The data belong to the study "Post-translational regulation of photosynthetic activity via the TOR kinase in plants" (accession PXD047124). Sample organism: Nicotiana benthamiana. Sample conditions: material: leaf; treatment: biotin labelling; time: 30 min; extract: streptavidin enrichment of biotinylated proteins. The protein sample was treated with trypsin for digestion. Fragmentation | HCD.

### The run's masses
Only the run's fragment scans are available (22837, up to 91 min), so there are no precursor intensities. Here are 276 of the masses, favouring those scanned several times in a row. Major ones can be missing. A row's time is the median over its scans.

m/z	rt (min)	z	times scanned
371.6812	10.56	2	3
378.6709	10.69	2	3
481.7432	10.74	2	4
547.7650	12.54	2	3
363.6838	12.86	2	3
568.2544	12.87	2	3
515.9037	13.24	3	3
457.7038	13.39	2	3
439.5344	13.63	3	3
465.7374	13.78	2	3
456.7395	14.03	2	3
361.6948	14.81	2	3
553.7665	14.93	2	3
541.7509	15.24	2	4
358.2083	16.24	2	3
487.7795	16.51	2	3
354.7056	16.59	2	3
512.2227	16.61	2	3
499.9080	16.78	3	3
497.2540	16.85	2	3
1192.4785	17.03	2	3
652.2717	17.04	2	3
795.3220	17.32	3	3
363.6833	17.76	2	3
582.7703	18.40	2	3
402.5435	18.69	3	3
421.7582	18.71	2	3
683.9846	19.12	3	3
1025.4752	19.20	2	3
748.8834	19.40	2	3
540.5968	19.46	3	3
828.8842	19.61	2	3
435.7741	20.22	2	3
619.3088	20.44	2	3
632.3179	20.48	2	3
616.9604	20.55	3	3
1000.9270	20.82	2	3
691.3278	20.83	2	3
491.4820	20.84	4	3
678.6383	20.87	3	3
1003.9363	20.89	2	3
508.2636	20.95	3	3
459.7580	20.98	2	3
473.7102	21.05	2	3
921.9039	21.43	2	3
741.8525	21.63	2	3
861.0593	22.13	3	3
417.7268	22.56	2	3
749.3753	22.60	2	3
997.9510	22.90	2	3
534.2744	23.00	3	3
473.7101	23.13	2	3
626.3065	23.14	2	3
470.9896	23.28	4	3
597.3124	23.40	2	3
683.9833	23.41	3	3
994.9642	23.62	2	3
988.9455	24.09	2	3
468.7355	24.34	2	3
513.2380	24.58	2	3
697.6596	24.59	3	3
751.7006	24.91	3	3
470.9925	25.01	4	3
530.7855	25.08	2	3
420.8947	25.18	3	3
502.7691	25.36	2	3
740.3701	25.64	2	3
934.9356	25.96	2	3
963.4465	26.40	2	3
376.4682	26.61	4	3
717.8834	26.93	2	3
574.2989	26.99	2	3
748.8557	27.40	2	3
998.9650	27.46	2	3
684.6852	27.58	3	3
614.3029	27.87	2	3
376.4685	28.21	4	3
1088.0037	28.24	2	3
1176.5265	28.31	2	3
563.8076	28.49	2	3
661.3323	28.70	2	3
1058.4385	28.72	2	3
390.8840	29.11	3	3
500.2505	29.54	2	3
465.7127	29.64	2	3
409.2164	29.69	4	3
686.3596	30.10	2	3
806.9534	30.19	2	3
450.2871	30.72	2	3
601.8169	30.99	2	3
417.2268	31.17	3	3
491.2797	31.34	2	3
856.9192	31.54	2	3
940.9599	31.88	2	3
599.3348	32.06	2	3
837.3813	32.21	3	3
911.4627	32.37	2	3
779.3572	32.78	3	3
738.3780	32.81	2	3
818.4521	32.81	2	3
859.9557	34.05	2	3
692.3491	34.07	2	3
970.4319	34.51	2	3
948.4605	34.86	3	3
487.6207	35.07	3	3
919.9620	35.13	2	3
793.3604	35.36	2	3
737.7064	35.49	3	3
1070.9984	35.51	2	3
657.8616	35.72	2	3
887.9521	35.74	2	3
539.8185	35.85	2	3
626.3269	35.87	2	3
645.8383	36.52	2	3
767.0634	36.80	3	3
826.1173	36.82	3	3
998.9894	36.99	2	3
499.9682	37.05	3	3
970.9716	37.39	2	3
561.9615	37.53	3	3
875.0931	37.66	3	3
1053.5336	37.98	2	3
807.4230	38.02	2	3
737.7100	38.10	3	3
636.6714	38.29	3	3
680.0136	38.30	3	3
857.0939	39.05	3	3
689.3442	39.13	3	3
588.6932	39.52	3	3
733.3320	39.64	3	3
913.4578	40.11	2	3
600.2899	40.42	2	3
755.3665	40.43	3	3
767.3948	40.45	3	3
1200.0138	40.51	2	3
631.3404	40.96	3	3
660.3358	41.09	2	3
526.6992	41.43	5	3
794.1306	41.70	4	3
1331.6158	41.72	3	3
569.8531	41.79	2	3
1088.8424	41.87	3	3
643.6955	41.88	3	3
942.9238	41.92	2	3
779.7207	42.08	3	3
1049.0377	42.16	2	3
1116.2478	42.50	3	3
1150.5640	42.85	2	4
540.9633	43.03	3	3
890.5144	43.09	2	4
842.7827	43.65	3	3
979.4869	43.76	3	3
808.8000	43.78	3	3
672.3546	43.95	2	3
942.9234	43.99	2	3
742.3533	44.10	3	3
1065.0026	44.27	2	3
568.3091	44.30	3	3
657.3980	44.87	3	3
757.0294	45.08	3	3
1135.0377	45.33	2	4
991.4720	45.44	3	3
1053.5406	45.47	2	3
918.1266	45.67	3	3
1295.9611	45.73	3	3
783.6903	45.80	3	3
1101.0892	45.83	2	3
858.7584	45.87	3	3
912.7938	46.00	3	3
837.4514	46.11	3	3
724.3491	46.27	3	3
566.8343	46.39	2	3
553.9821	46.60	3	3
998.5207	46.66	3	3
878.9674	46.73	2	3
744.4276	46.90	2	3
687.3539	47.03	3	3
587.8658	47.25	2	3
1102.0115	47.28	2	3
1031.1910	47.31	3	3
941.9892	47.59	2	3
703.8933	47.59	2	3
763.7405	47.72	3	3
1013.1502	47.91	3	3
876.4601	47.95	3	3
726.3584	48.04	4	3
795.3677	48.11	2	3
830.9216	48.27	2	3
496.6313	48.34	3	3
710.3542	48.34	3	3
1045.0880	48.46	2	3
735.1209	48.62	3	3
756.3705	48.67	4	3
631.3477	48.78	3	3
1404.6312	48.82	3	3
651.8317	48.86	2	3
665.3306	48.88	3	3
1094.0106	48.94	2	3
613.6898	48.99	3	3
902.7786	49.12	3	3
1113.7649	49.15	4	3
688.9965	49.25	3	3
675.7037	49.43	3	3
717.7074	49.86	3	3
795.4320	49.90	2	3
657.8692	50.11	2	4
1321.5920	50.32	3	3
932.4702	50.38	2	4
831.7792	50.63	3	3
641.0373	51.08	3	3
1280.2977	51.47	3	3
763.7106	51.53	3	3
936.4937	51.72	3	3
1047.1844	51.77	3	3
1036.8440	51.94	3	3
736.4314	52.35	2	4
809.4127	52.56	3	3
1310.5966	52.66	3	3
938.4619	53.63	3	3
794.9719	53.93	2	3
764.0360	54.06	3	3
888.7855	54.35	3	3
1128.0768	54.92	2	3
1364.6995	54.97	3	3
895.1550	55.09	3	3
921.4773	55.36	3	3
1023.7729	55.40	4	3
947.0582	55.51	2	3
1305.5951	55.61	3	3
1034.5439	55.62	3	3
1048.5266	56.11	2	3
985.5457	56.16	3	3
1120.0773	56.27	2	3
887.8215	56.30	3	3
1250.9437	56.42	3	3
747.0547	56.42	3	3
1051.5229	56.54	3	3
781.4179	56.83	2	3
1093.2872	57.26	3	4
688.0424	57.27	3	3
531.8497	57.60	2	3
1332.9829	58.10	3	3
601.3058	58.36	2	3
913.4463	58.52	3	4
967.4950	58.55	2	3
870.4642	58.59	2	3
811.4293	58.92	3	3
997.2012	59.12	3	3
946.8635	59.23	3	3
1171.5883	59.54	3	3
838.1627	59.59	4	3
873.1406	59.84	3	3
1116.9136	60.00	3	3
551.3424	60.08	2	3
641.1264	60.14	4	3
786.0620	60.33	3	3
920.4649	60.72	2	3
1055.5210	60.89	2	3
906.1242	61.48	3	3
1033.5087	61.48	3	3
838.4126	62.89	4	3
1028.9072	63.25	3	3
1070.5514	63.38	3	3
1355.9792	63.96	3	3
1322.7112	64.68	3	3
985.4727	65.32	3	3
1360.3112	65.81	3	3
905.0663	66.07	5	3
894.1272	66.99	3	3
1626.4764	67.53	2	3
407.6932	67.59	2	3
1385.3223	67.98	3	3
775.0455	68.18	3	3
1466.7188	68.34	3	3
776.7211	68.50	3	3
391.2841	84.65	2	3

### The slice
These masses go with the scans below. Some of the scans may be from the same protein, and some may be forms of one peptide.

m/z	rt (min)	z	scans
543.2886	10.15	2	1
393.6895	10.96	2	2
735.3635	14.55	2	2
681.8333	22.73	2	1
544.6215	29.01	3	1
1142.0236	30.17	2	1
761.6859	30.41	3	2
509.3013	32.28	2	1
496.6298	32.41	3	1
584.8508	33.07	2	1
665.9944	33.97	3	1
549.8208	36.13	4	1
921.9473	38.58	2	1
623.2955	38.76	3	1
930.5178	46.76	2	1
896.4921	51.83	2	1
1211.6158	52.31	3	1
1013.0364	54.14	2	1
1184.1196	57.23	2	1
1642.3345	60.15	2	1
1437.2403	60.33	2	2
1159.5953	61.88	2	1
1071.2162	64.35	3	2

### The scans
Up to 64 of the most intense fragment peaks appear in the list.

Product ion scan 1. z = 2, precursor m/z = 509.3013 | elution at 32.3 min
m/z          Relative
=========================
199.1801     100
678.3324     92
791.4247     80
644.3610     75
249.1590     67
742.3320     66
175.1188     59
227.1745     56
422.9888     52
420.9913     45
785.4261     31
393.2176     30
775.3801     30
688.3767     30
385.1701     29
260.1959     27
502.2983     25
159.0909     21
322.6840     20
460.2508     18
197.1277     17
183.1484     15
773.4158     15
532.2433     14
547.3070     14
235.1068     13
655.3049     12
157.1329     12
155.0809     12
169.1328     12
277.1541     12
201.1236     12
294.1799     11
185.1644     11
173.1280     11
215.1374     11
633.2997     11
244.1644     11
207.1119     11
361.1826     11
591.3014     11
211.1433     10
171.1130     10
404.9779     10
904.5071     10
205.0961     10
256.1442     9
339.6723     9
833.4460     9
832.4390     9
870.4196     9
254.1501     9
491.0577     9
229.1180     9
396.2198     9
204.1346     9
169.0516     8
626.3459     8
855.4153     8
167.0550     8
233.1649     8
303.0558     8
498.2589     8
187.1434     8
Ion assignments: [(260.20, "y2 +LK"), (547.31, "y5 +TAD"), (644.36, "y6 +P"), (322.68, "y6 2+"), (791.42, "y7 +F"), (396.22, "y7 2+"), (904.51, "y8 +L"), (227.17, "b2 +LL"), (626.35, "y6-H2O"), (773.42, "y7-H2O"), (199.18, "a2"), (385.17, "PTAD internal")]
Top hit: LLFPTADLK
Assignment confidence: high
Protein: Signal peptide peptidase-like (LOC104223281, A0A1U7W722, Nicotiana sylvestris)

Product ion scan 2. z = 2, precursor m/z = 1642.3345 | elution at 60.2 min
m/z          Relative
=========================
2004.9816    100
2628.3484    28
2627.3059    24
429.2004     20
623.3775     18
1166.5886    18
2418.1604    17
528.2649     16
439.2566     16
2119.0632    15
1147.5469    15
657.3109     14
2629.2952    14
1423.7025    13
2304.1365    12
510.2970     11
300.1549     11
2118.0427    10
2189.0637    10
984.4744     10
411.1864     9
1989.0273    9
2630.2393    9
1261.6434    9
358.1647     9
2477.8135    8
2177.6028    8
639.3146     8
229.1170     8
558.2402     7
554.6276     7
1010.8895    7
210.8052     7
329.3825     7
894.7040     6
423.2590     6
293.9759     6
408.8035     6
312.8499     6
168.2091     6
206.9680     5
Ion assignments: [(423.26, "y3 +YLK"), (984.47, "y9"), (1147.55, "y10 +Y"), (1423.70, "y12 +YI"), (2004.98, "y17"), (2118.04, "y18 +L"), (2189.06, "y19 +A"), (2304.14, "y20 +D"), (2627.31, "y23 +PIL"), (300.15, "b3 +EAV"), (429.20, "b4 +E"), (528.26, "b5 +V"), (657.31, "b6 +E"), (1166.59, "b11"), (411.19, "b4-H2O"), (1261.64, "b12-H2O"), (2119.06, "b19-H2O"), (229.12, "VE internal"), (439.26, "VEPI internal"), (623.38, "PILDAL internal")]
Top hit: EAVEVEPILDALPNLEQYIYC(cam)SSAGVYLK
Assignment confidence: fairly high
Protein: Chloroplast stem-loop binding protein of 41 kDa b, chloroplastic (LOC107782473, A0A1S3Z334, Nicotiana tabacum)

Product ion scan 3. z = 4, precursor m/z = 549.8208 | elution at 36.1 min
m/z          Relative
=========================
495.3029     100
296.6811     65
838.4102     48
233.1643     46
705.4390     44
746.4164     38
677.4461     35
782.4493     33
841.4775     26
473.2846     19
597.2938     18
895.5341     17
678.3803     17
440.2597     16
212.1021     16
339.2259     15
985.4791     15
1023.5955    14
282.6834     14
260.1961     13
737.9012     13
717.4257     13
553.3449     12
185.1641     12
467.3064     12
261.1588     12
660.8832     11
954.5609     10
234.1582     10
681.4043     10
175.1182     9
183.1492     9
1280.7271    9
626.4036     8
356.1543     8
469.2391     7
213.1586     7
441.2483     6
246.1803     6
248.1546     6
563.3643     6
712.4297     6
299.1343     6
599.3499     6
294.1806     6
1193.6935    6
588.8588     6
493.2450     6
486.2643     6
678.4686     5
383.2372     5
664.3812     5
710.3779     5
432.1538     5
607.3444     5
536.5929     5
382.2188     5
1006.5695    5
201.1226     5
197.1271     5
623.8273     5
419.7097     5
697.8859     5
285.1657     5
Ion assignments: [(246.18, "y2 +VK"), (383.24, "y3 +H"), (440.26, "y4 +G"), (553.34, "y5 +L"), (681.40, "y6 +Q"), (782.45, "y7 +T"), (895.53, "y8 +I"), (1023.60, "y9 +Q"), (1193.69, "y11 +GL"), (1280.73, "y12 +S"), (697.89, "y13 2+ +N"), (746.42, "y14 2+ +P"), (285.17, "b3 +AGR"), (382.22, "b4 +P"), (495.30, "b5 +I"), (248.15, "b5 2+"), (296.68, "b6 2+ +P"), (705.44, "b7 +I"), (664.38, "y6-NH3"), (1006.57, "y9-NH3"), (737.90, "y14-NH3 2+"), (467.31, "a5"), (677.45, "a7"), (212.10, "PN internal"), (299.13, "PNS internal"), (356.15, "PNSG internal"), (469.24, "PNSGL internal"), (597.29, "PNSGLQ internal")]
Top hit: AGRPIPIPNSGLQITQLGHVK
Assignment confidence: high
Protein: Chloroplast stem-loop binding protein of 41 kDa b, chloroplastic (LOC107782473, A0A1S3Z334, Nicotiana tabacum)

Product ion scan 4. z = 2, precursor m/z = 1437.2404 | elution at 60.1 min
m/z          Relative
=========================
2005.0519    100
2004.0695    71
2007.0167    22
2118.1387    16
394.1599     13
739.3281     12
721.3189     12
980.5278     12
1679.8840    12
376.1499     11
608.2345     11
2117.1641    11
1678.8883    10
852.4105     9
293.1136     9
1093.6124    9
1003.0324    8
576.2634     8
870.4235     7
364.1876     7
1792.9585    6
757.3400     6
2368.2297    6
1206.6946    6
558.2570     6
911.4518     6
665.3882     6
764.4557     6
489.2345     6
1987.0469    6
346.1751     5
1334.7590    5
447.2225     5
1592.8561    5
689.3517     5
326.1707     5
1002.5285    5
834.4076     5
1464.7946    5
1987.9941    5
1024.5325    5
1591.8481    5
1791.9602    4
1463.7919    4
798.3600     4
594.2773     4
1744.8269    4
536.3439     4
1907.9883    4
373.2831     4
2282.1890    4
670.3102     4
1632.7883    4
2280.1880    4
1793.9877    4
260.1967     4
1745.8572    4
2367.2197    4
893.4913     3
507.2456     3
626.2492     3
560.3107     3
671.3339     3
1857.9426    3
Ion assignments: [(260.20, "y2 +LK"), (373.28, "y3 +L"), (536.34, "y4 +Y"), (665.39, "y5 +E"), (764.46, "y6 +V"), (893.49, "y7 +E"), (980.53, "y8 +S"), (1093.61, "y9 +L"), (1206.69, "y10 +L"), (1334.76, "y11 +Q"), (1463.79, "y12 +E"), (1591.85, "y13 +Q"), (1678.89, "y14 +S"), (1791.96, "y15 +L"), (2004.07, "y17 +PD"), (1002.53, "y17 2+"), (2280.19, "y19 +YL"), (2367.22, "y20 +S"), (293.11, "b2 +YE"), (394.16, "b3 +T"), (507.25, "b4 +L"), (594.28, "b5 +S"), (757.34, "b6 +Y"), (870.42, "b7 +L"), (1987.05, "y17-NH3"), (376.15, "b3-H2O"), (489.23, "b4-H2O"), (576.26, "b5-H2O"), (739.33, "b6-H2O"), (852.41, "b7-H2O"), (326.17, "LPD internal"), (346.18, "LSY-H2O internal"), (364.19, "LSY internal"), (1003.03, "y17 2+ 13C"), (1464.79, "y12 13C"), (1592.86, "y13 13C"), (1679.88, "y14 13C"), (1792.96, "y15 13C"), (2368.23, "y20 13C")]
Top hit: YETLSYLPDLSQEQLLSEVEYLLK
Assignment confidence: high
Protein: Ribulose bisphosphate carboxylase small subunit, chloroplastic 1 (RBCS1, P69250, Nicotiana sylvestris)

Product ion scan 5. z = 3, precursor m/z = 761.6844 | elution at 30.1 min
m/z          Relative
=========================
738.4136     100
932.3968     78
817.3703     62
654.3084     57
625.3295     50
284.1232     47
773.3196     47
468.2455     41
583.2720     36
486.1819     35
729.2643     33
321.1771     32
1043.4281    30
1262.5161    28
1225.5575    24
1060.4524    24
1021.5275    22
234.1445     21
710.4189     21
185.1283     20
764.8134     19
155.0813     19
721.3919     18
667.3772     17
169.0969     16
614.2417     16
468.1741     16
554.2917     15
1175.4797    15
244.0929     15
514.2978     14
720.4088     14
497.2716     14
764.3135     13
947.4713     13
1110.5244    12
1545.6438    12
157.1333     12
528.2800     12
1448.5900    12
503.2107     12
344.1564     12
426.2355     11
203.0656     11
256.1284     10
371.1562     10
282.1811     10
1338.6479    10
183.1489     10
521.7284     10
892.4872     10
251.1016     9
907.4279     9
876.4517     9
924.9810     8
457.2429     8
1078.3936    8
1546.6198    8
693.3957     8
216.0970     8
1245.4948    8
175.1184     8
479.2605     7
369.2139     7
Ion assignments: [(234.14, "y2 +SK"), (321.18, "y3 +S"), (468.25, "y4 +F"), (583.27, "y5 +D"), (654.31, "y6 +A"), (817.37, "y7 +Y"), (932.40, "y8 +D"), (1060.45, "y9 +Q"), (1175.48, "y10 +D"), (1262.52, "y11 +S"), (1448.59, "y13 +GE"), (1545.64, "y14 +P"), (773.32, "y14 2+"), (169.10, "b2 +AP"), (282.18, "b3 +I"), (369.21, "b4 +S"), (497.27, "b5 +Q"), (625.33, "b6 +Q"), (738.41, "b7 +L"), (892.49, "b9 +PG"), (1021.53, "b10 +E"), (1043.43, "y9-NH3"), (521.73, "y9-H2O 2+"), (1245.49, "y11-NH3"), (764.31, "y14-H2O 2+"), (764.81, "y14-NH3 2+"), (479.26, "b5-H2O"), (720.41, "b7-H2O"), (721.39, "b7-NH3"), (710.42, "a7"), (155.08, "PG internal"), (203.07, "SD internal"), (216.10, "SQ internal"), (244.09, "DQ internal"), (284.12, "PGE internal"), (344.16, "SQQ internal"), (371.16, "PGES internal"), (426.24, "PISQ internal"), (457.24, "ISQQ internal"), (486.18, "PGESD internal"), (554.29, "PISQQ internal"), (614.24, "PGESDQ internal"), (667.38, "PISQQL internal")]
Top hit: APISQQLPGESDQDYADFSSK
Assignment confidence: high
Protein: Chloroplast stem-loop binding protein of 41 kDa b, chloroplastic (LOC107782473, A0A1S3Z334, Nicotiana tabacum)

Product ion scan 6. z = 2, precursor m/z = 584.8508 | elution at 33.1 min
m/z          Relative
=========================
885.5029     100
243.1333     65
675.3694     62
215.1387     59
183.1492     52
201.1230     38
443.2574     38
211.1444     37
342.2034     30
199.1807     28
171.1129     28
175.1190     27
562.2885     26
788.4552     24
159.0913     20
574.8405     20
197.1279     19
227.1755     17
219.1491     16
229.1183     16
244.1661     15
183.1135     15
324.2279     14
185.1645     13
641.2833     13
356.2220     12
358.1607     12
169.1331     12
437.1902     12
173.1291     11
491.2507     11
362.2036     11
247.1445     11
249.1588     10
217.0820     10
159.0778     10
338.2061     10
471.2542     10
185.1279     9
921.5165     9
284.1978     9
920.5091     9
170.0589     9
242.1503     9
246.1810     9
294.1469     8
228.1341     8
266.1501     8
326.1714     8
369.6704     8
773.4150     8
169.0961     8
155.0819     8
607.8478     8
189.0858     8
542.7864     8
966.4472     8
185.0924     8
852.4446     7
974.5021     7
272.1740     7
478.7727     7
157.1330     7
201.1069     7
Ion assignments: [(362.20, "y4"), (491.25, "y5 +E"), (562.29, "y6 +A"), (675.37, "y7 +L"), (788.46, "y8 +I"), (885.50, "y9 +P"), (443.26, "y9 2+"), (171.11, "b2 +GL"), (284.20, "b3 +I"), (201.12, "y2-NH3"), (324.23, "LIP internal")]
Top hit: GLIPILAEGSAK
Assignment confidence: low
Other contenders: GLIPLLAEGSAK - low
Protein: Pyruvate kinase (LOC104225052, A0A1U7WKB6, Nicotiana sylvestris)

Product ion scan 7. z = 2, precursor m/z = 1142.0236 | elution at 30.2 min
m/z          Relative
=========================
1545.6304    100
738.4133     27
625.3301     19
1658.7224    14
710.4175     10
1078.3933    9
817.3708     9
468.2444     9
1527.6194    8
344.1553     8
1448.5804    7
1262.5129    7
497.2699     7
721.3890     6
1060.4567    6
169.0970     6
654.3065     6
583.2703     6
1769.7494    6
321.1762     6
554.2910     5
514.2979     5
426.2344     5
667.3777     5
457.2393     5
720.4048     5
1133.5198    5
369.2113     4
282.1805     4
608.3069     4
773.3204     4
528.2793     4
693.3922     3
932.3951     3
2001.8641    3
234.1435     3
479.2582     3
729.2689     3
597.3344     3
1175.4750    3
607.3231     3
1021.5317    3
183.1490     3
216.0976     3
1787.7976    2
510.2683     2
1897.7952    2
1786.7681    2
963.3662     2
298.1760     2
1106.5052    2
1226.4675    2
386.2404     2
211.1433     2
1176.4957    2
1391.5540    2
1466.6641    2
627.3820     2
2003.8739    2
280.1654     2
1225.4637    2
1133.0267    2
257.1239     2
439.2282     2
The same neutral mass as scan 5, at another charge and at about the same time. Recurring here: that scan's y7, y8, y9, y10, y11, y13, y14 and y14 2+.
Ion assignments: [(234.14, "y2 +SK"), (321.18, "y3 +S"), (468.24, "y4 +F"), (583.27, "y5 +D"), (654.31, "y6 +A"), (817.37, "y7 +Y"), (932.40, "y8 +D"), (1060.46, "y9 +Q"), (1175.48, "y10 +D"), (1262.51, "y11 +S"), (1391.55, "y12 +E"), (1448.58, "y13 +G"), (1545.63, "y14 +P"), (773.32, "y14 2+"), (1658.72, "y15 +L"), (1786.77, "y16 +Q"), (2001.86, "y18 +SQ"), (1106.51, "y20 2+ +PI"), (169.10, "b2 +AP"), (282.18, "b3 +I"), (369.21, "b4 +S"), (497.27, "b5 +Q"), (625.33, "b6 +Q"), (738.41, "b7 +L"), (1021.53, "b10 +PGE"), (1466.66, "b14"), (1527.62, "y14-H2O"), (1769.75, "y16-NH3"), (1897.80, "y17-NH3"), (479.26, "b5-H2O"), (607.32, "b6-H2O"), (608.31, "b6-NH3"), (720.40, "b7-H2O"), (721.39, "b7-NH3"), (597.33, "a6"), (710.42, "a7"), (1133.03, "prec-H2O 2+"), (1133.52, "prec-NH3 2+"), (183.15, "PI-CO internal"), (211.14, "PI internal"), (216.10, "SQ internal"), (257.12, "QQ internal"), (280.17, "PIS-H2O internal"), (298.18, "PIS internal"), (344.16, "SQQ internal"), (426.23, "PISQ internal"), (457.24, "ISQQ internal"), (554.29, "PISQQ internal"), (667.38, "PISQQL internal")]
Top hit: APISQQLPGESDQDYADFSSK
Assignment confidence: high
Protein: Chloroplast stem-loop binding protein of 41 kDa b, chloroplastic (LOC107782473, A0A1S3Z334, Nicotiana tabacum)

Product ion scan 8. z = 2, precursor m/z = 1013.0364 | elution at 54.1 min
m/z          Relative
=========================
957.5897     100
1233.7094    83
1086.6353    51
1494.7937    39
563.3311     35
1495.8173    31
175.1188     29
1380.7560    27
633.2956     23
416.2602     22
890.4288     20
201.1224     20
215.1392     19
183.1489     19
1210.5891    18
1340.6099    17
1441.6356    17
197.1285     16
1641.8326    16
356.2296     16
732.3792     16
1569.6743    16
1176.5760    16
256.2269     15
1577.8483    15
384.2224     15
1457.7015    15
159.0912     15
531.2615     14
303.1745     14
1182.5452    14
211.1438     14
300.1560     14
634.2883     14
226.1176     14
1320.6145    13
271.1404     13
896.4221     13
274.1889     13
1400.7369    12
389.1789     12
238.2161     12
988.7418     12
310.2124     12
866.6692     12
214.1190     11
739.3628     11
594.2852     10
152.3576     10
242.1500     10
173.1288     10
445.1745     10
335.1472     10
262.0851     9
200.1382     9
Ion assignments: [(175.12, "y1 +R"), (303.17, "y2 +Q"), (416.26, "y3 +I"), (563.33, "y4 +F"), (957.59, "y8"), (1086.64, "y9 +E"), (1233.71, "y10 +F"), (1380.76, "y11 +F"), (1494.79, "y12 +N"), (1641.83, "y13 +M(ox)"), (214.12, "b3 +AAA"), (271.14, "b4 +G"), (384.22, "b5 +L"), (531.26, "b6 +M(ox)"), (1577.85, "y13-CH4SO"), (356.23, "a5"), (242.15, "IQ internal"), (262.09, "M(ox)N internal")]
Top hit: AAAGLM(ox)NFFEPALLFIQR
Assignment confidence: high
Protein: Plastidal glycolate/glycerate translocator 1, chloroplastic (LOC104243228, A0A1U7XXI7, Nicotiana sylvestris)

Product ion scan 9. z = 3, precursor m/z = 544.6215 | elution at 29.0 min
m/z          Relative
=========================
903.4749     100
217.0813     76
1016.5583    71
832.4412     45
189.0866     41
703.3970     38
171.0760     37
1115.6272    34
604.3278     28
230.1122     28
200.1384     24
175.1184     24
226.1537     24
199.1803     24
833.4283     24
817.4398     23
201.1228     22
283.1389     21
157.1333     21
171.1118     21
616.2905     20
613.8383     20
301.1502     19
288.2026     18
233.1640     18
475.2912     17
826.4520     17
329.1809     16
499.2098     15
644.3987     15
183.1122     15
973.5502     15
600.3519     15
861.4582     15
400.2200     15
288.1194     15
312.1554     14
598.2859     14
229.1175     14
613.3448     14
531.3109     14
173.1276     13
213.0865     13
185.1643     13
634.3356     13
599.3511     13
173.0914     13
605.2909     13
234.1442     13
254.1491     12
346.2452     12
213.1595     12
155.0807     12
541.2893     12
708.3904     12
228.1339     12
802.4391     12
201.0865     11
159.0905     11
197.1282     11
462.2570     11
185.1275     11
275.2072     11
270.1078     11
Ion assignments: [(275.21, "y2 +KK"), (346.25, "y3 +A"), (475.29, "y4 +E"), (604.33, "y5 +E"), (703.40, "y6 +V"), (832.44, "y7 +E"), (903.47, "y8 +A"), (1016.56, "y9 +L"), (1115.63, "y10 +V"), (708.39, "y13 2+ +ATQ"), (217.08, "b2 +TD"), (288.12, "b3 +A"), (616.29, "b6 +TQV"), (613.34, "y11-H2O 2+"), (613.84, "y11-NH3 2+"), (270.11, "b3-H2O"), (499.21, "b5-H2O"), (598.29, "b6-H2O"), (189.09, "a2"), (155.08, "AT-H2O internal"), (157.13, "LA-CO internal"), (173.09, "AT internal"), (185.13, "LA internal"), (185.16, "VL-CO internal"), (200.14, "AK internal"), (201.09, "AE internal"), (201.12, "EV-CO internal"), (213.16, "VL internal"), (228.13, "QV internal"), (229.12, "EV internal"), (230.11, "TQ internal"), (283.14, "ATQ-H2O internal"), (301.15, "ATQ internal"), (329.18, "TQV internal"), (400.22, "ATQV internal")]
Top hit: TDATQVLAEVEEAKK
Assignment confidence: high
Protein: Ribulose bisphosphate carboxylase small subunit, chloroplastic 1 (RBCS1, P69250, Nicotiana sylvestris) (or a close relative)

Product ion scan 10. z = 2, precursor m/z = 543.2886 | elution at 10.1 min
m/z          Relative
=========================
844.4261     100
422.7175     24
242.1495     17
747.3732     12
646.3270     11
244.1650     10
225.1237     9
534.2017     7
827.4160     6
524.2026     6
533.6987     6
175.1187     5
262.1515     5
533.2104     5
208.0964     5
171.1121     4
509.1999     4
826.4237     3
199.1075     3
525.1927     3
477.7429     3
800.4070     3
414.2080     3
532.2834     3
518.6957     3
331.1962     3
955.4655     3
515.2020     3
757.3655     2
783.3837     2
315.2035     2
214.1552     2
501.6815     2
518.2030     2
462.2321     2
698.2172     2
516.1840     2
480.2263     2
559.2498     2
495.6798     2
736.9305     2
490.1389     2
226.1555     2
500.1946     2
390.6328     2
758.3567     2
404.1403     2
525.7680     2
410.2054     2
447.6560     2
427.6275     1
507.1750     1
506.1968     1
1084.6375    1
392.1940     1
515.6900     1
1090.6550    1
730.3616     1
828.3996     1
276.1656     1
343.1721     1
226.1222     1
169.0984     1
Ion assignments: [(175.12, "y1 +R"), (276.17, "y2 +T"), (532.28, "y4 +QQ"), (646.33, "y5 +N"), (747.37, "y6 +T"), (844.43, "y7 +P"), (422.72, "y7 2+"), (242.15, "b2 +LQ"), (826.42, "y7-H2O"), (414.21, "y7-NH3 2+"), (955.47, "y8-NH3"), (477.74, "y8-H2O 2+"), (225.12, "b2-NH3"), (214.16, "a2"), (171.11, "PT-CO internal"), (199.11, "PT internal")]
Top hit: LQPTNQQTR
Assignment confidence: high
Protein: Uncharacterized protein LOC104209985 isoform X1 (LOC104209985, A0A1U7V4A9, Nicotiana sylvestris)

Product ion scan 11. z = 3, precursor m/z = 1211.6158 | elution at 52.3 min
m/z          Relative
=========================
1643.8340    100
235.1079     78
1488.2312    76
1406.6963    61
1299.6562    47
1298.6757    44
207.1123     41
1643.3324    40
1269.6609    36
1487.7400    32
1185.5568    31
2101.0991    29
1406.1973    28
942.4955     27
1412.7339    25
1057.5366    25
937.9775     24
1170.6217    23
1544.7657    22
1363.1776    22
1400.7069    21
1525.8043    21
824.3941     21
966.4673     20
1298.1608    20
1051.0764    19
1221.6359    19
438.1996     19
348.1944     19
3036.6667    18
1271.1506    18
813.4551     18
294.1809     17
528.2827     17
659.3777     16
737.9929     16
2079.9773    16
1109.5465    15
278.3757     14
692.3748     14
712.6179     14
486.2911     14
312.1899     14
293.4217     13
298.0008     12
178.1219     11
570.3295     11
Ion assignments: [(486.29, "y5"), (813.46, "y8 +GRN"), (942.50, "y9 +E"), (1057.54, "y10 +D"), (1170.62, "y11 +I"), (1299.66, "y12 +E"), (1412.73, "y13 +I"), (1525.80, "y14 +L"), (2101.10, "y19"), (1051.08, "y19 2+"), (1269.66, "y24 2+"), (1298.16, "y25 2+ +G"), (1406.20, "y27 2+ +SE"), (1487.74, "y28 2+ +Y"), (1643.33, "y31 2+ +PTL"), (235.11, "b2 +AY"), (348.19, "b3 +L"), (659.38, "b6 +PTL"), (528.28, "b5-H2O"), (207.11, "a2"), (294.18, "LPT-H2O internal"), (312.19, "LPT internal"), (438.20, "PPGAD internal"), (1406.70, "y27 2+ 13C"), (1488.23, "y28 2+ 13C"), (1643.83, "y31 2+ 13C")]
Top hit: AYLPTLYSEGPPGADPEHVLLIEIDEGRNPILGS
Assignment confidence: fairly high
Protein: D-glycerate 3-kinase, chloroplastic (LOC104239031, A0A1U7XQG9, Nicotiana sylvestris)

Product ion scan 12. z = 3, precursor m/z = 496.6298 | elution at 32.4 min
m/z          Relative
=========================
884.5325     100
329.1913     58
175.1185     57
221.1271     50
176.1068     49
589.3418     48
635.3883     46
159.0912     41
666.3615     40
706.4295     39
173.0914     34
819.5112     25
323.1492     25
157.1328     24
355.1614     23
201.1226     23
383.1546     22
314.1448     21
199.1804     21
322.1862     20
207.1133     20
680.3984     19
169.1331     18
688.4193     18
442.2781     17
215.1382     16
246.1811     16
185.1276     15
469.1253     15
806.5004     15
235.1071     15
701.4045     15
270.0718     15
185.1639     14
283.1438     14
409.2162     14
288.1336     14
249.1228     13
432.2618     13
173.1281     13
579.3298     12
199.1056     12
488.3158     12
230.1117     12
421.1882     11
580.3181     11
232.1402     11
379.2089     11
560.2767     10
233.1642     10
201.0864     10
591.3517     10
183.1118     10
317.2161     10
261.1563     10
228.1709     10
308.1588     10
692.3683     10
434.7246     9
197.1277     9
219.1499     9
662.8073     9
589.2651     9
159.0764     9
Ion assignments: [(175.12, "y1 +R"), (232.14, "y2 +G"), (329.19, "y3 +P"), (442.28, "y4 +L"), (589.34, "y5 +F"), (688.42, "y6 +V"), (884.53, "y8 +PV"), (249.12, "b2 +FT"), (701.40, "b7"), (288.13, "b3-H2O"), (221.13, "a2"), (230.11, "TGA internal")]
Top hit: FTGAVKPVVFLPGR
Assignment confidence: high
Protein: Oligosaccharyltransferase complex subunit CG9662 (LOC104234087, A0A1U7X169, Nicotiana sylvestris)

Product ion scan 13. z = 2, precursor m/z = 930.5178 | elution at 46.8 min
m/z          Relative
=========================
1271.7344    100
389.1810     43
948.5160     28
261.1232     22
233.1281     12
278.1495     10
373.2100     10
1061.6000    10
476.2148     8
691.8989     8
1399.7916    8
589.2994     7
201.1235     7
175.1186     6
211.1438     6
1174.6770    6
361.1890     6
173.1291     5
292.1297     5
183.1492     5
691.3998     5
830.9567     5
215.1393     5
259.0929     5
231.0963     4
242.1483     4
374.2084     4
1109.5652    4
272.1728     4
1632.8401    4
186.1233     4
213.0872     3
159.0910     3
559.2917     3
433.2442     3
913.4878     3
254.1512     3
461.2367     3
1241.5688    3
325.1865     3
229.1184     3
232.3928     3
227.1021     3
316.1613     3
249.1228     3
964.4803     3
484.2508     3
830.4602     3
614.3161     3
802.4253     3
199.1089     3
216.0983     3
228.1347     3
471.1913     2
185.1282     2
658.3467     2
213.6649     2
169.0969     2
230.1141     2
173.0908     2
Ion assignments: [(175.12, "y1 +R"), (948.52, "y8"), (1061.60, "y9 +L"), (1174.68, "y10 +I"), (1271.73, "y11 +P"), (1399.79, "y12 +Q"), (830.46, "y14 2+ +PY"), (201.12, "b2 +LS"), (461.24, "b4 +PY"), (589.30, "b5 +Q"), (691.40, "y12-H2O 2+"), (173.13, "a2"), (433.24, "a4"), (183.15, "PI-CO internal"), (211.14, "PI internal"), (229.12, "EV internal"), (233.13, "PY-CO internal"), (261.12, "PY internal"), (292.13, "YQ internal"), (389.18, "PYQ internal"), (476.21, "SPYQ internal"), (691.90, "y12-H2O 2+ 13C"), (830.96, "y14 2+ 13C")]
Top hit: LSPYQPILPFEVLSTR
Assignment confidence: fairly high
Protein: Histidinol-phosphate aminotransferase, chloroplastic (HPA, O82030, Nicotiana tabacum)

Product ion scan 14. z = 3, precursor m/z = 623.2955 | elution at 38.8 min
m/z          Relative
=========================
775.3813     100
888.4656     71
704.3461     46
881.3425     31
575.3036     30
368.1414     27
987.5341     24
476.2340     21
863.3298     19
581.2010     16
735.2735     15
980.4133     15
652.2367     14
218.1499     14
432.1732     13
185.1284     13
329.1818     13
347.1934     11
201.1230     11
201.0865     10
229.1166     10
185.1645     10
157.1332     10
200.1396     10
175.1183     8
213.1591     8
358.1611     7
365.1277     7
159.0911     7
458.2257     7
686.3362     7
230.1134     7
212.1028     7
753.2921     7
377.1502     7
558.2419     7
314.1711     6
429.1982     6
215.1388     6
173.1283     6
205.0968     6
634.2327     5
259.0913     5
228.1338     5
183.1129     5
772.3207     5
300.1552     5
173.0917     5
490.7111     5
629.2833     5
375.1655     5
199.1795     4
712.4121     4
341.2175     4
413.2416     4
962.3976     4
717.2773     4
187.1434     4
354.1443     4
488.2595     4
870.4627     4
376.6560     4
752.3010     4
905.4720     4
Ion assignments: [(218.15, "y2 +AK"), (347.19, "y3 +E"), (476.23, "y4 +E"), (575.30, "y5 +V"), (704.35, "y6 +E"), (775.38, "y7 +A"), (888.47, "y8 +L"), (987.53, "y9 +V"), (205.10, "b2 +FG"), (365.13, "b3 +C(cam)"), (581.20, "b5 +TD"), (652.24, "b6 +A"), (753.29, "b7 +T"), (881.34, "b8 +Q"), (980.41, "b9 +V"), (200.14, "y2-H2O"), (201.12, "y2-NH3"), (329.18, "y3-H2O"), (458.23, "y4-H2O"), (686.34, "y6-H2O"), (870.46, "y8-H2O"), (634.23, "b6-H2O"), (735.27, "b7-H2O"), (863.33, "b8-H2O"), (962.40, "b9-H2O"), (157.13, "LA-CO internal"), (173.09, "AT internal"), (185.13, "LA internal"), (185.16, "VL-CO internal"), (201.09, "AE internal"), (212.10, "TQ-H2O internal"), (213.16, "VL internal"), (228.13, "QV internal"), (229.12, "EV internal"), (230.11, "TQ internal"), (259.09, "EE internal"), (300.16, "AEV internal"), (314.17, "LAE internal"), (341.22, "QVL internal"), (358.16, "EVE internal"), (413.24, "VLAE internal"), (429.20, "AEVE internal")]
Top hit: FGC(cam)TDATQVLAEVEEAK
Assignment confidence: high
Protein: Ribulose bisphosphate carboxylase small subunit, chloroplastic 1 (RBCS1, P69250, Nicotiana sylvestris) (or a close relative)

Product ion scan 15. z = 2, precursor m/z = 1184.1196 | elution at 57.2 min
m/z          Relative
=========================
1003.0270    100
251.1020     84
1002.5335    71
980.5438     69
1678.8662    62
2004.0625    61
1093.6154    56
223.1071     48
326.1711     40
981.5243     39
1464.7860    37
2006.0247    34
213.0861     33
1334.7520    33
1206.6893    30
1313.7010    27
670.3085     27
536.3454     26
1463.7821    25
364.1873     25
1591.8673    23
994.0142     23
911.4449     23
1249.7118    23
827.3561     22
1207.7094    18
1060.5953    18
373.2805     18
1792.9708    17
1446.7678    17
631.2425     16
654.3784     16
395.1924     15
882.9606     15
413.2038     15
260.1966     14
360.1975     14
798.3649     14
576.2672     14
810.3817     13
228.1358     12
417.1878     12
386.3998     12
Relative to scan 4, this peptide measures about 506.24 Da lighter. Shared peaks include scan 4's y9, y10, y11, y12, y13, y14, y17 and y17 2+. Moved by the same mass: that scan's b6 to 251.10 (b2 here), b7 to 364.19 (b3 here).
Ion assignments: [(260.20, "y2 +LK"), (373.28, "y3 +L"), (536.35, "y4 +Y"), (980.54, "y8"), (1093.62, "y9 +L"), (1206.69, "y10 +L"), (1334.75, "y11 +Q"), (1463.78, "y12 +E"), (1591.87, "y13 +Q"), (1678.87, "y14 +S"), (2004.06, "y17 +PDL"), (1002.53, "y17 2+"), (251.10, "b2 +SY"), (364.19, "b3 +L"), (576.27, "b5 +PD"), (1446.77, "y12-NH3"), (994.01, "y17-NH3 2+"), (223.11, "a2"), (213.09, "PD internal"), (326.17, "LPD internal"), (413.20, "PDLS internal"), (670.31, "PDLSQE internal"), (1003.03, "y17 2+ 13C"), (1464.79, "y12 13C")]
Top hit: SYLPDLSQEQLLSEVEYLLK
Assignment confidence: high
Protein: Ribulose bisphosphate carboxylase small subunit, chloroplastic 1 (RBCS1, P69250, Nicotiana sylvestris)

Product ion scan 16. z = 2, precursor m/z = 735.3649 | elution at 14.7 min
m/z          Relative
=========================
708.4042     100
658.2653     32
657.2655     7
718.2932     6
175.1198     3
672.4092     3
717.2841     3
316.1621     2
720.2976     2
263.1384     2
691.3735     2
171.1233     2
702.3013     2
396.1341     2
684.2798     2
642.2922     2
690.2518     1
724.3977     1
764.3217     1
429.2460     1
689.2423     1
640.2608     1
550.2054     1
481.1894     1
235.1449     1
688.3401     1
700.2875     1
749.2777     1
Ion assignments: -
Top hit: unknown

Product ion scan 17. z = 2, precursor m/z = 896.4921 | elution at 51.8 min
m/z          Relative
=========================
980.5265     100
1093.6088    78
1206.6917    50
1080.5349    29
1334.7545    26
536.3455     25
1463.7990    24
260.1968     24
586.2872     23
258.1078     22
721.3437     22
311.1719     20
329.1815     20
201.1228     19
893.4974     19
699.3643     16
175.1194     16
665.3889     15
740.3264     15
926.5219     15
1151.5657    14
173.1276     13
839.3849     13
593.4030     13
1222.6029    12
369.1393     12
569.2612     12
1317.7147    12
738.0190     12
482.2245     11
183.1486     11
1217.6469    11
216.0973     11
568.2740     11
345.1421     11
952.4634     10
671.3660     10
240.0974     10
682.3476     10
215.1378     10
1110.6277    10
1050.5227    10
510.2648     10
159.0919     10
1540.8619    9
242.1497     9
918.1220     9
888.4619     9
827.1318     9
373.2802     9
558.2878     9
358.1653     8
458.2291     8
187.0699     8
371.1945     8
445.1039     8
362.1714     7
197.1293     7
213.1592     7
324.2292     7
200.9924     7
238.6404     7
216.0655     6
Relative to scan 15, the neutral mass is about 575.25 Da lighter. The peaks in common include scan 15's y2, y3, y4, y8, y9, y10, y11 and y12.
Ion assignments: [(260.20, "y2 +LK"), (373.28, "y3 +L"), (536.35, "y4 +Y"), (665.39, "y5 +E"), (893.50, "y7 +EV"), (980.53, "y8 +S"), (1093.61, "y9 +L"), (1206.69, "y10 +L"), (1334.75, "y11 +Q"), (1463.80, "y12 +E"), (201.12, "b2 +LS"), (329.18, "b3 +Q"), (458.23, "b4 +E"), (586.29, "b5 +Q"), (699.36, "b6 +L"), (1317.71, "y11-NH3"), (311.17, "b3-H2O"), (568.27, "b5-H2O"), (569.26, "b5-NH3"), (682.35, "b6-NH3"), (173.13, "a2"), (558.29, "a5"), (216.10, "SQ internal"), (240.10, "QE-H2O internal"), (242.15, "QL internal"), (258.11, "QE internal"), (345.14, "SQE internal"), (371.19, "EQL internal")]
Top hit: LSQEQLLSEVEYLLK
Assignment confidence: high
Protein: Ribulose bisphosphate carboxylase small subunit, chloroplastic 1 (RBCS1, P69250, Nicotiana sylvestris)

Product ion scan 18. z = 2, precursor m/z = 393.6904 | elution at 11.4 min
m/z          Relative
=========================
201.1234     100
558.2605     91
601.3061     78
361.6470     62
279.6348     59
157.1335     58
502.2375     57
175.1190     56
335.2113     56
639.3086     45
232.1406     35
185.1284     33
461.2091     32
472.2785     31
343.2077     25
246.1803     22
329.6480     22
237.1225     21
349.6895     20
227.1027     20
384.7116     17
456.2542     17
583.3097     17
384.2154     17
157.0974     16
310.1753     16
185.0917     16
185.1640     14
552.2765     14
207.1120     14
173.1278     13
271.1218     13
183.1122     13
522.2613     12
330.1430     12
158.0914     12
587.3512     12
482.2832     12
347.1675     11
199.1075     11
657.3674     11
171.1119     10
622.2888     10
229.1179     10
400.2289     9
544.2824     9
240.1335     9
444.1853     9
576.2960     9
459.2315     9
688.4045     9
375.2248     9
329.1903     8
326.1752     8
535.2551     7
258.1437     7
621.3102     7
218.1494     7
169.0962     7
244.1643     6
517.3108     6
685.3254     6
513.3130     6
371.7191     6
Ion assignments: [(175.12, "y1 +R"), (232.14, "y2 +G"), (347.17, "y3 +D"), (461.21, "y4 +N"), (558.26, "y5 +P"), (279.63, "y5 2+"), (229.12, "b2 +DL"), (158.09, "y1-NH3"), (330.14, "y3-NH3"), (444.19, "y4-NH3"), (271.12, "y5-NH3 2+"), (201.12, "a2")]
Top hit: DLPNDGR
Assignment confidence: fairly high
Protein: Pyruvate kinase (LOC104225052, A0A1U7WKB6, Nicotiana sylvestris)

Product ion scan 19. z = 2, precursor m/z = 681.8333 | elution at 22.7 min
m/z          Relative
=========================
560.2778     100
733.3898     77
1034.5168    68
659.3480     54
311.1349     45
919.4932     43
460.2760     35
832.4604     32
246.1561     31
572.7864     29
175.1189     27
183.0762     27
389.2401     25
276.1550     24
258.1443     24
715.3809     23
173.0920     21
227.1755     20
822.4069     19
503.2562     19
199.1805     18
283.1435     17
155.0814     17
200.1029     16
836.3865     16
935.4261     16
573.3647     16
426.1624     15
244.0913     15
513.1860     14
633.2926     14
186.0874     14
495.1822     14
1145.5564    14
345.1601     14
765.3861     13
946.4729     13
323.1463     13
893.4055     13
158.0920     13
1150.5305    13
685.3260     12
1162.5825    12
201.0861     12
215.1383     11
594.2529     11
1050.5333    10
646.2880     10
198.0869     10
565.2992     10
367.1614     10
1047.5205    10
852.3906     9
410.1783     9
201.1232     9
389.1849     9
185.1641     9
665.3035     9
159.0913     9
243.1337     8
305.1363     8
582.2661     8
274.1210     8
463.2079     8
Ion assignments: [(276.16, "y2 +EK"), (389.24, "y3 +I"), (460.28, "y4 +A"), (573.36, "y5 +L"), (733.39, "y6 +C(cam)"), (832.46, "y7 +V"), (919.49, "y8 +S"), (1034.52, "y9 +D"), (1162.58, "y10 +Q"), (201.09, "b2 +EA"), (258.14, "y2-H2O"), (715.38, "y6-H2O"), (1145.56, "y10-NH3"), (572.79, "y10-H2O 2+"), (183.08, "b2-H2O"), (311.13, "b3-H2O"), (426.16, "b4-H2O"), (173.09, "a2"), (200.10, "AQ internal"), (215.14, "IE-CO internal"), (243.13, "IE internal"), (244.09, "QD internal"), (274.12, "C(cam)L internal"), (345.16, "C(cam)LA internal")]
Top hit: EAQDSVC(cam)LAIEK
Assignment confidence: high
Protein: Oxygen-dependent coproporphyrinogen-III oxidase, chloroplastic (CPX, Q42946, Nicotiana tabacum)

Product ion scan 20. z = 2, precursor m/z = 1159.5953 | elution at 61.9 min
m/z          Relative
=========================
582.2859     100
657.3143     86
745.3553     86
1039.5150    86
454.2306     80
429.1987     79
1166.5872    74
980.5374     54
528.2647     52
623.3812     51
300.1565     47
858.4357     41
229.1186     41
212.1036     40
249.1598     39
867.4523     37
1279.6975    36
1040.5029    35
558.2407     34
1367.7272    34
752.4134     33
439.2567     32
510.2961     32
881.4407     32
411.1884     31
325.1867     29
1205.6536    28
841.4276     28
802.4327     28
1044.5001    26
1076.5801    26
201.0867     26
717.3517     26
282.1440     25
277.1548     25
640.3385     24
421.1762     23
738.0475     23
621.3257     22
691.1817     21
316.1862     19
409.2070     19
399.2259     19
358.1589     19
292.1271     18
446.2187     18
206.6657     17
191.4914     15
Against scan 2, the neutral mass is about 965.48 Da lighter. The peaks in common include scan 2's b3, b4, b5, b6 and b11. Shifted by that mass: scan 2's y17 to 1039.52 (y8 here).
Ion assignments: [(1039.52, "y8"), (201.09, "b2 +EA"), (300.16, "b3 +V"), (429.20, "b4 +E"), (528.26, "b5 +V"), (657.31, "b6 +E"), (867.45, "b8 +PI"), (980.54, "b9 +L"), (1166.59, "b11 +DA"), (1279.70, "b12 +L"), (277.15, "y2-H2O"), (282.14, "b3-H2O"), (411.19, "b4-H2O"), (325.19, "LPN internal"), (399.23, "AVEV internal"), (421.18, "EQY internal"), (439.26, "VEPI internal"), (454.23, "PNLE internal"), (510.30, "PILDA internal"), (623.38, "PILDAL internal"), (745.36, "PNLEQY internal")]
Top hit: EAVEVEPILDALPNLEQYIY
Assignment confidence: fairly high
Protein: Chloroplast stem-loop binding protein of 41 kDa b, chloroplastic (LOC107782473, A0A1S3Z334, Nicotiana tabacum)

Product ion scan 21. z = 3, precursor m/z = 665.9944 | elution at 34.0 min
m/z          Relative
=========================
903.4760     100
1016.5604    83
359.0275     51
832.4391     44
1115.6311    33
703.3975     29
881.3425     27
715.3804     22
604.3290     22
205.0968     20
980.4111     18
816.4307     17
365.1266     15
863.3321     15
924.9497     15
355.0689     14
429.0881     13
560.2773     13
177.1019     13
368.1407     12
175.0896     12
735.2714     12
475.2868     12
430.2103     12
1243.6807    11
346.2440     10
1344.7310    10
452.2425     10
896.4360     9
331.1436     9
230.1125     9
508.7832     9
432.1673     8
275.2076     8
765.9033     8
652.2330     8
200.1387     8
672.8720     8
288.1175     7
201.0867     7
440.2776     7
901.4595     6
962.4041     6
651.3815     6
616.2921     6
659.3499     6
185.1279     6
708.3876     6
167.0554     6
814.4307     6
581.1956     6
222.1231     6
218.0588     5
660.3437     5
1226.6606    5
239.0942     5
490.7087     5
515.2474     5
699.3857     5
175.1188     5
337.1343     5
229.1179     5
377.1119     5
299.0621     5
Relative to scan 14, the neutral mass is about 128.10 Da heavier. The peaks in common include scan 14's b2, b3, b5, b6, b8 and b9. Shifted by that mass: scan 14's y2 to 346.24 (y3 here), y3 to 475.29 (y4 here), y4 to 604.33 (y5 here), y5 to 703.40 (y6 here), y6 to 832.44 (y7 here).
Ion assignments: [(275.21, "y2 +KK"), (346.24, "y3 +A"), (475.29, "y4 +E"), (604.33, "y5 +E"), (703.40, "y6 +V"), (832.44, "y7 +E"), (903.48, "y8 +A"), (452.24, "y8 2+"), (1016.56, "y9 +L"), (508.78, "y9 2+"), (1115.63, "y10 +V"), (1243.68, "y11 +Q"), (1344.73, "y12 +T"), (672.87, "y12 2+"), (708.39, "y13 2+ +A"), (765.90, "y14 2+ +D"), (816.43, "y15 2+ +T"), (896.44, "y16 2+ +C(cam)"), (924.95, "y17 2+ +G"), (205.10, "b2 +FG"), (365.13, "b3 +C(cam)"), (581.20, "b5 +TD"), (652.23, "b6 +A"), (881.34, "b8 +TQ"), (980.41, "b9 +V"), (814.43, "y7-H2O"), (1226.66, "y11-NH3"), (699.39, "y13-H2O 2+"), (735.27, "b7-H2O"), (863.33, "b8-H2O"), (962.40, "b9-H2O"), (177.10, "a2"), (337.13, "a3"), (185.13, "LA internal"), (200.14, "AK internal"), (201.09, "AE internal"), (218.06, "GC(cam) internal"), (229.12, "EV internal"), (230.11, "TQ internal"), (288.12, "TDA internal"), (377.11, "C(cam)TD internal")]
Top hit: FGC(cam)TDATQVLAEVEEAKK
Assignment confidence: high
Protein: Ribulose bisphosphate carboxylase small subunit, chloroplastic 1 (RBCS1, P69250, Nicotiana sylvestris) (or a close relative)

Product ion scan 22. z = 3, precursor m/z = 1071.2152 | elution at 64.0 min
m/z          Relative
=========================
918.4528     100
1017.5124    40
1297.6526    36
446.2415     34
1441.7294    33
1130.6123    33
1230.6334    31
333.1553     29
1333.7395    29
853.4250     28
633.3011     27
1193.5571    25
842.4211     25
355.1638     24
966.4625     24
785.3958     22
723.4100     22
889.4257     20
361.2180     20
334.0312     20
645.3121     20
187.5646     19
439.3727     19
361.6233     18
Ion assignments: -
Top hit: unidentified

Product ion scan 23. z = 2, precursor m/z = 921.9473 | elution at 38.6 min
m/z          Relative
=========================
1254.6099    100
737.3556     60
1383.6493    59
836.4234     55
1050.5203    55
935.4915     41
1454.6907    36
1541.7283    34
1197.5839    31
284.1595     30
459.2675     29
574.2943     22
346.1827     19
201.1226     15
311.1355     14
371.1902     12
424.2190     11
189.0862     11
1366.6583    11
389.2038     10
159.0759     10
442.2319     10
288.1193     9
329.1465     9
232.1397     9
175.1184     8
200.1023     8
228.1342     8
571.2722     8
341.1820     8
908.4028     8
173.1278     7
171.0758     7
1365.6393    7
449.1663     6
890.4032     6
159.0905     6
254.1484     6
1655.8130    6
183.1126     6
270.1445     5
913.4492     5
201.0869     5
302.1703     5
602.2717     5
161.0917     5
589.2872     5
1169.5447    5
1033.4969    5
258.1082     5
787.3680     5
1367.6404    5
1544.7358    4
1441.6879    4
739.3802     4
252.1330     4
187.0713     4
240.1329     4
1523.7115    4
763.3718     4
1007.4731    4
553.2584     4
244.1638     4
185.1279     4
Ion assignments: -
Top hit: no peptide assigned

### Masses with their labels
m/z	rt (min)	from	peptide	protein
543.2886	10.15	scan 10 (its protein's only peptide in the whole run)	LQPTNQQTR	Uncharacterized protein LOC104209985 isoform X1 (A0A1U7V4A9) (rests on one peptide)
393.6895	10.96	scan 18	DLPNDGR	Pyruvate kinase (A0A1U7WKB6)
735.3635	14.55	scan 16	no label	-
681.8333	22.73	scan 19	EAQDSVC(cam)LAIEK	CPX
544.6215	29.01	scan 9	TDATQVLAEVEEAKK	RBCS1 (or a close relative)
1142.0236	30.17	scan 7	APISQQLPGESDQDYADFSSK	Chloroplast stem-loop binding protein of 41 kDa b, chloroplastic (A0A1S3Z334)
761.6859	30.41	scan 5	APISQQLPGESDQDYADFSSK	Chloroplast stem-loop binding protein of 41 kDa b, chloroplastic (A0A1S3Z334)
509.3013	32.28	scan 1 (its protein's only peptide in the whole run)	LLFPTADLK	Signal peptide peptidase-like (A0A1U7W722) (rests on one peptide)
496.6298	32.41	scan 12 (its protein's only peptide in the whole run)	FTGAVKPVVFLPGR	Oligosaccharyltransferase complex subunit CG9662 (A0A1U7X169) (rests on one peptide)
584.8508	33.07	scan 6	GLIPILAEGSAK (I or L uncertain)	Pyruvate kinase (A0A1U7WKB6)
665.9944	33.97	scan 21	FGC(cam)TDATQVLAEVEEAKK	RBCS1 (or a close relative)
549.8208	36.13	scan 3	AGRPIPIPNSGLQITQLGHVK	Chloroplast stem-loop binding protein of 41 kDa b, chloroplastic (A0A1S3Z334)
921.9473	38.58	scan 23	no label	-
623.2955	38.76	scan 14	FGC(cam)TDATQVLAEVEEAK	RBCS1 (or a close relative)
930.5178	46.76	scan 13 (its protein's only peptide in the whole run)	LSPYQPILPFEVLSTR	HPA (rests on one peptide)
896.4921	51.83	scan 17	LSQEQLLSEVEYLLK	RBCS1
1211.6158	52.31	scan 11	AYLPTLYSEGPPGADPEHVLLIEIDEGRNPILGS	D-glycerate 3-kinase, chloroplastic (A0A1U7XQG9)
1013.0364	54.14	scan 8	AAAGLM(ox)NFFEPALLFIQR	Plastidal glycolate/glycerate translocator 1, chloroplastic (A0A1U7XXI7)
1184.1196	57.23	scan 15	SYLPDLSQEQLLSEVEYLLK	RBCS1
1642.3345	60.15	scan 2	EAVEVEPILDALPNLEQYIYC(cam)SSAGVYLK	Chloroplast stem-loop binding protein of 41 kDa b, chloroplastic (A0A1S3Z334)
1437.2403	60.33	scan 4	YETLSYLPDLSQEQLLSEVEYLLK	RBCS1
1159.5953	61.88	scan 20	EAVEVEPILDALPNLEQYIY	Chloroplast stem-loop binding protein of 41 kDa b, chloroplastic (A0A1S3Z334)
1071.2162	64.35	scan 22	no label	-

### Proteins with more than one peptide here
- Scans 2, 3, 5, 7 and 20: 4 peptides of Chloroplast stem-loop binding protein of 41 kDa b, chloroplastic (LOC107782473, A0A1S3Z334, Nicotiana tabacum). These scans cover residues 88-108, 141-169 and 231-251 of its 374 residues.
- Scans 4, 9, 14, 15, 17 and 21: 6 peptides of Ribulose bisphosphate carboxylase small subunit, chloroplastic 1 (RBCS1, P69250, Nicotiana sylvestris). These scans cover residues 69-92 and 132-149 of its 180 residues. 3 of the peptides could also come from a close relative.
- Scans 6 and 18: 2 peptides of Pyruvate kinase (LOC104225052, A0A1U7WKB6, Nicotiana sylvestris). These scans cover residues 12-18 and 451-462 of its 510 residues.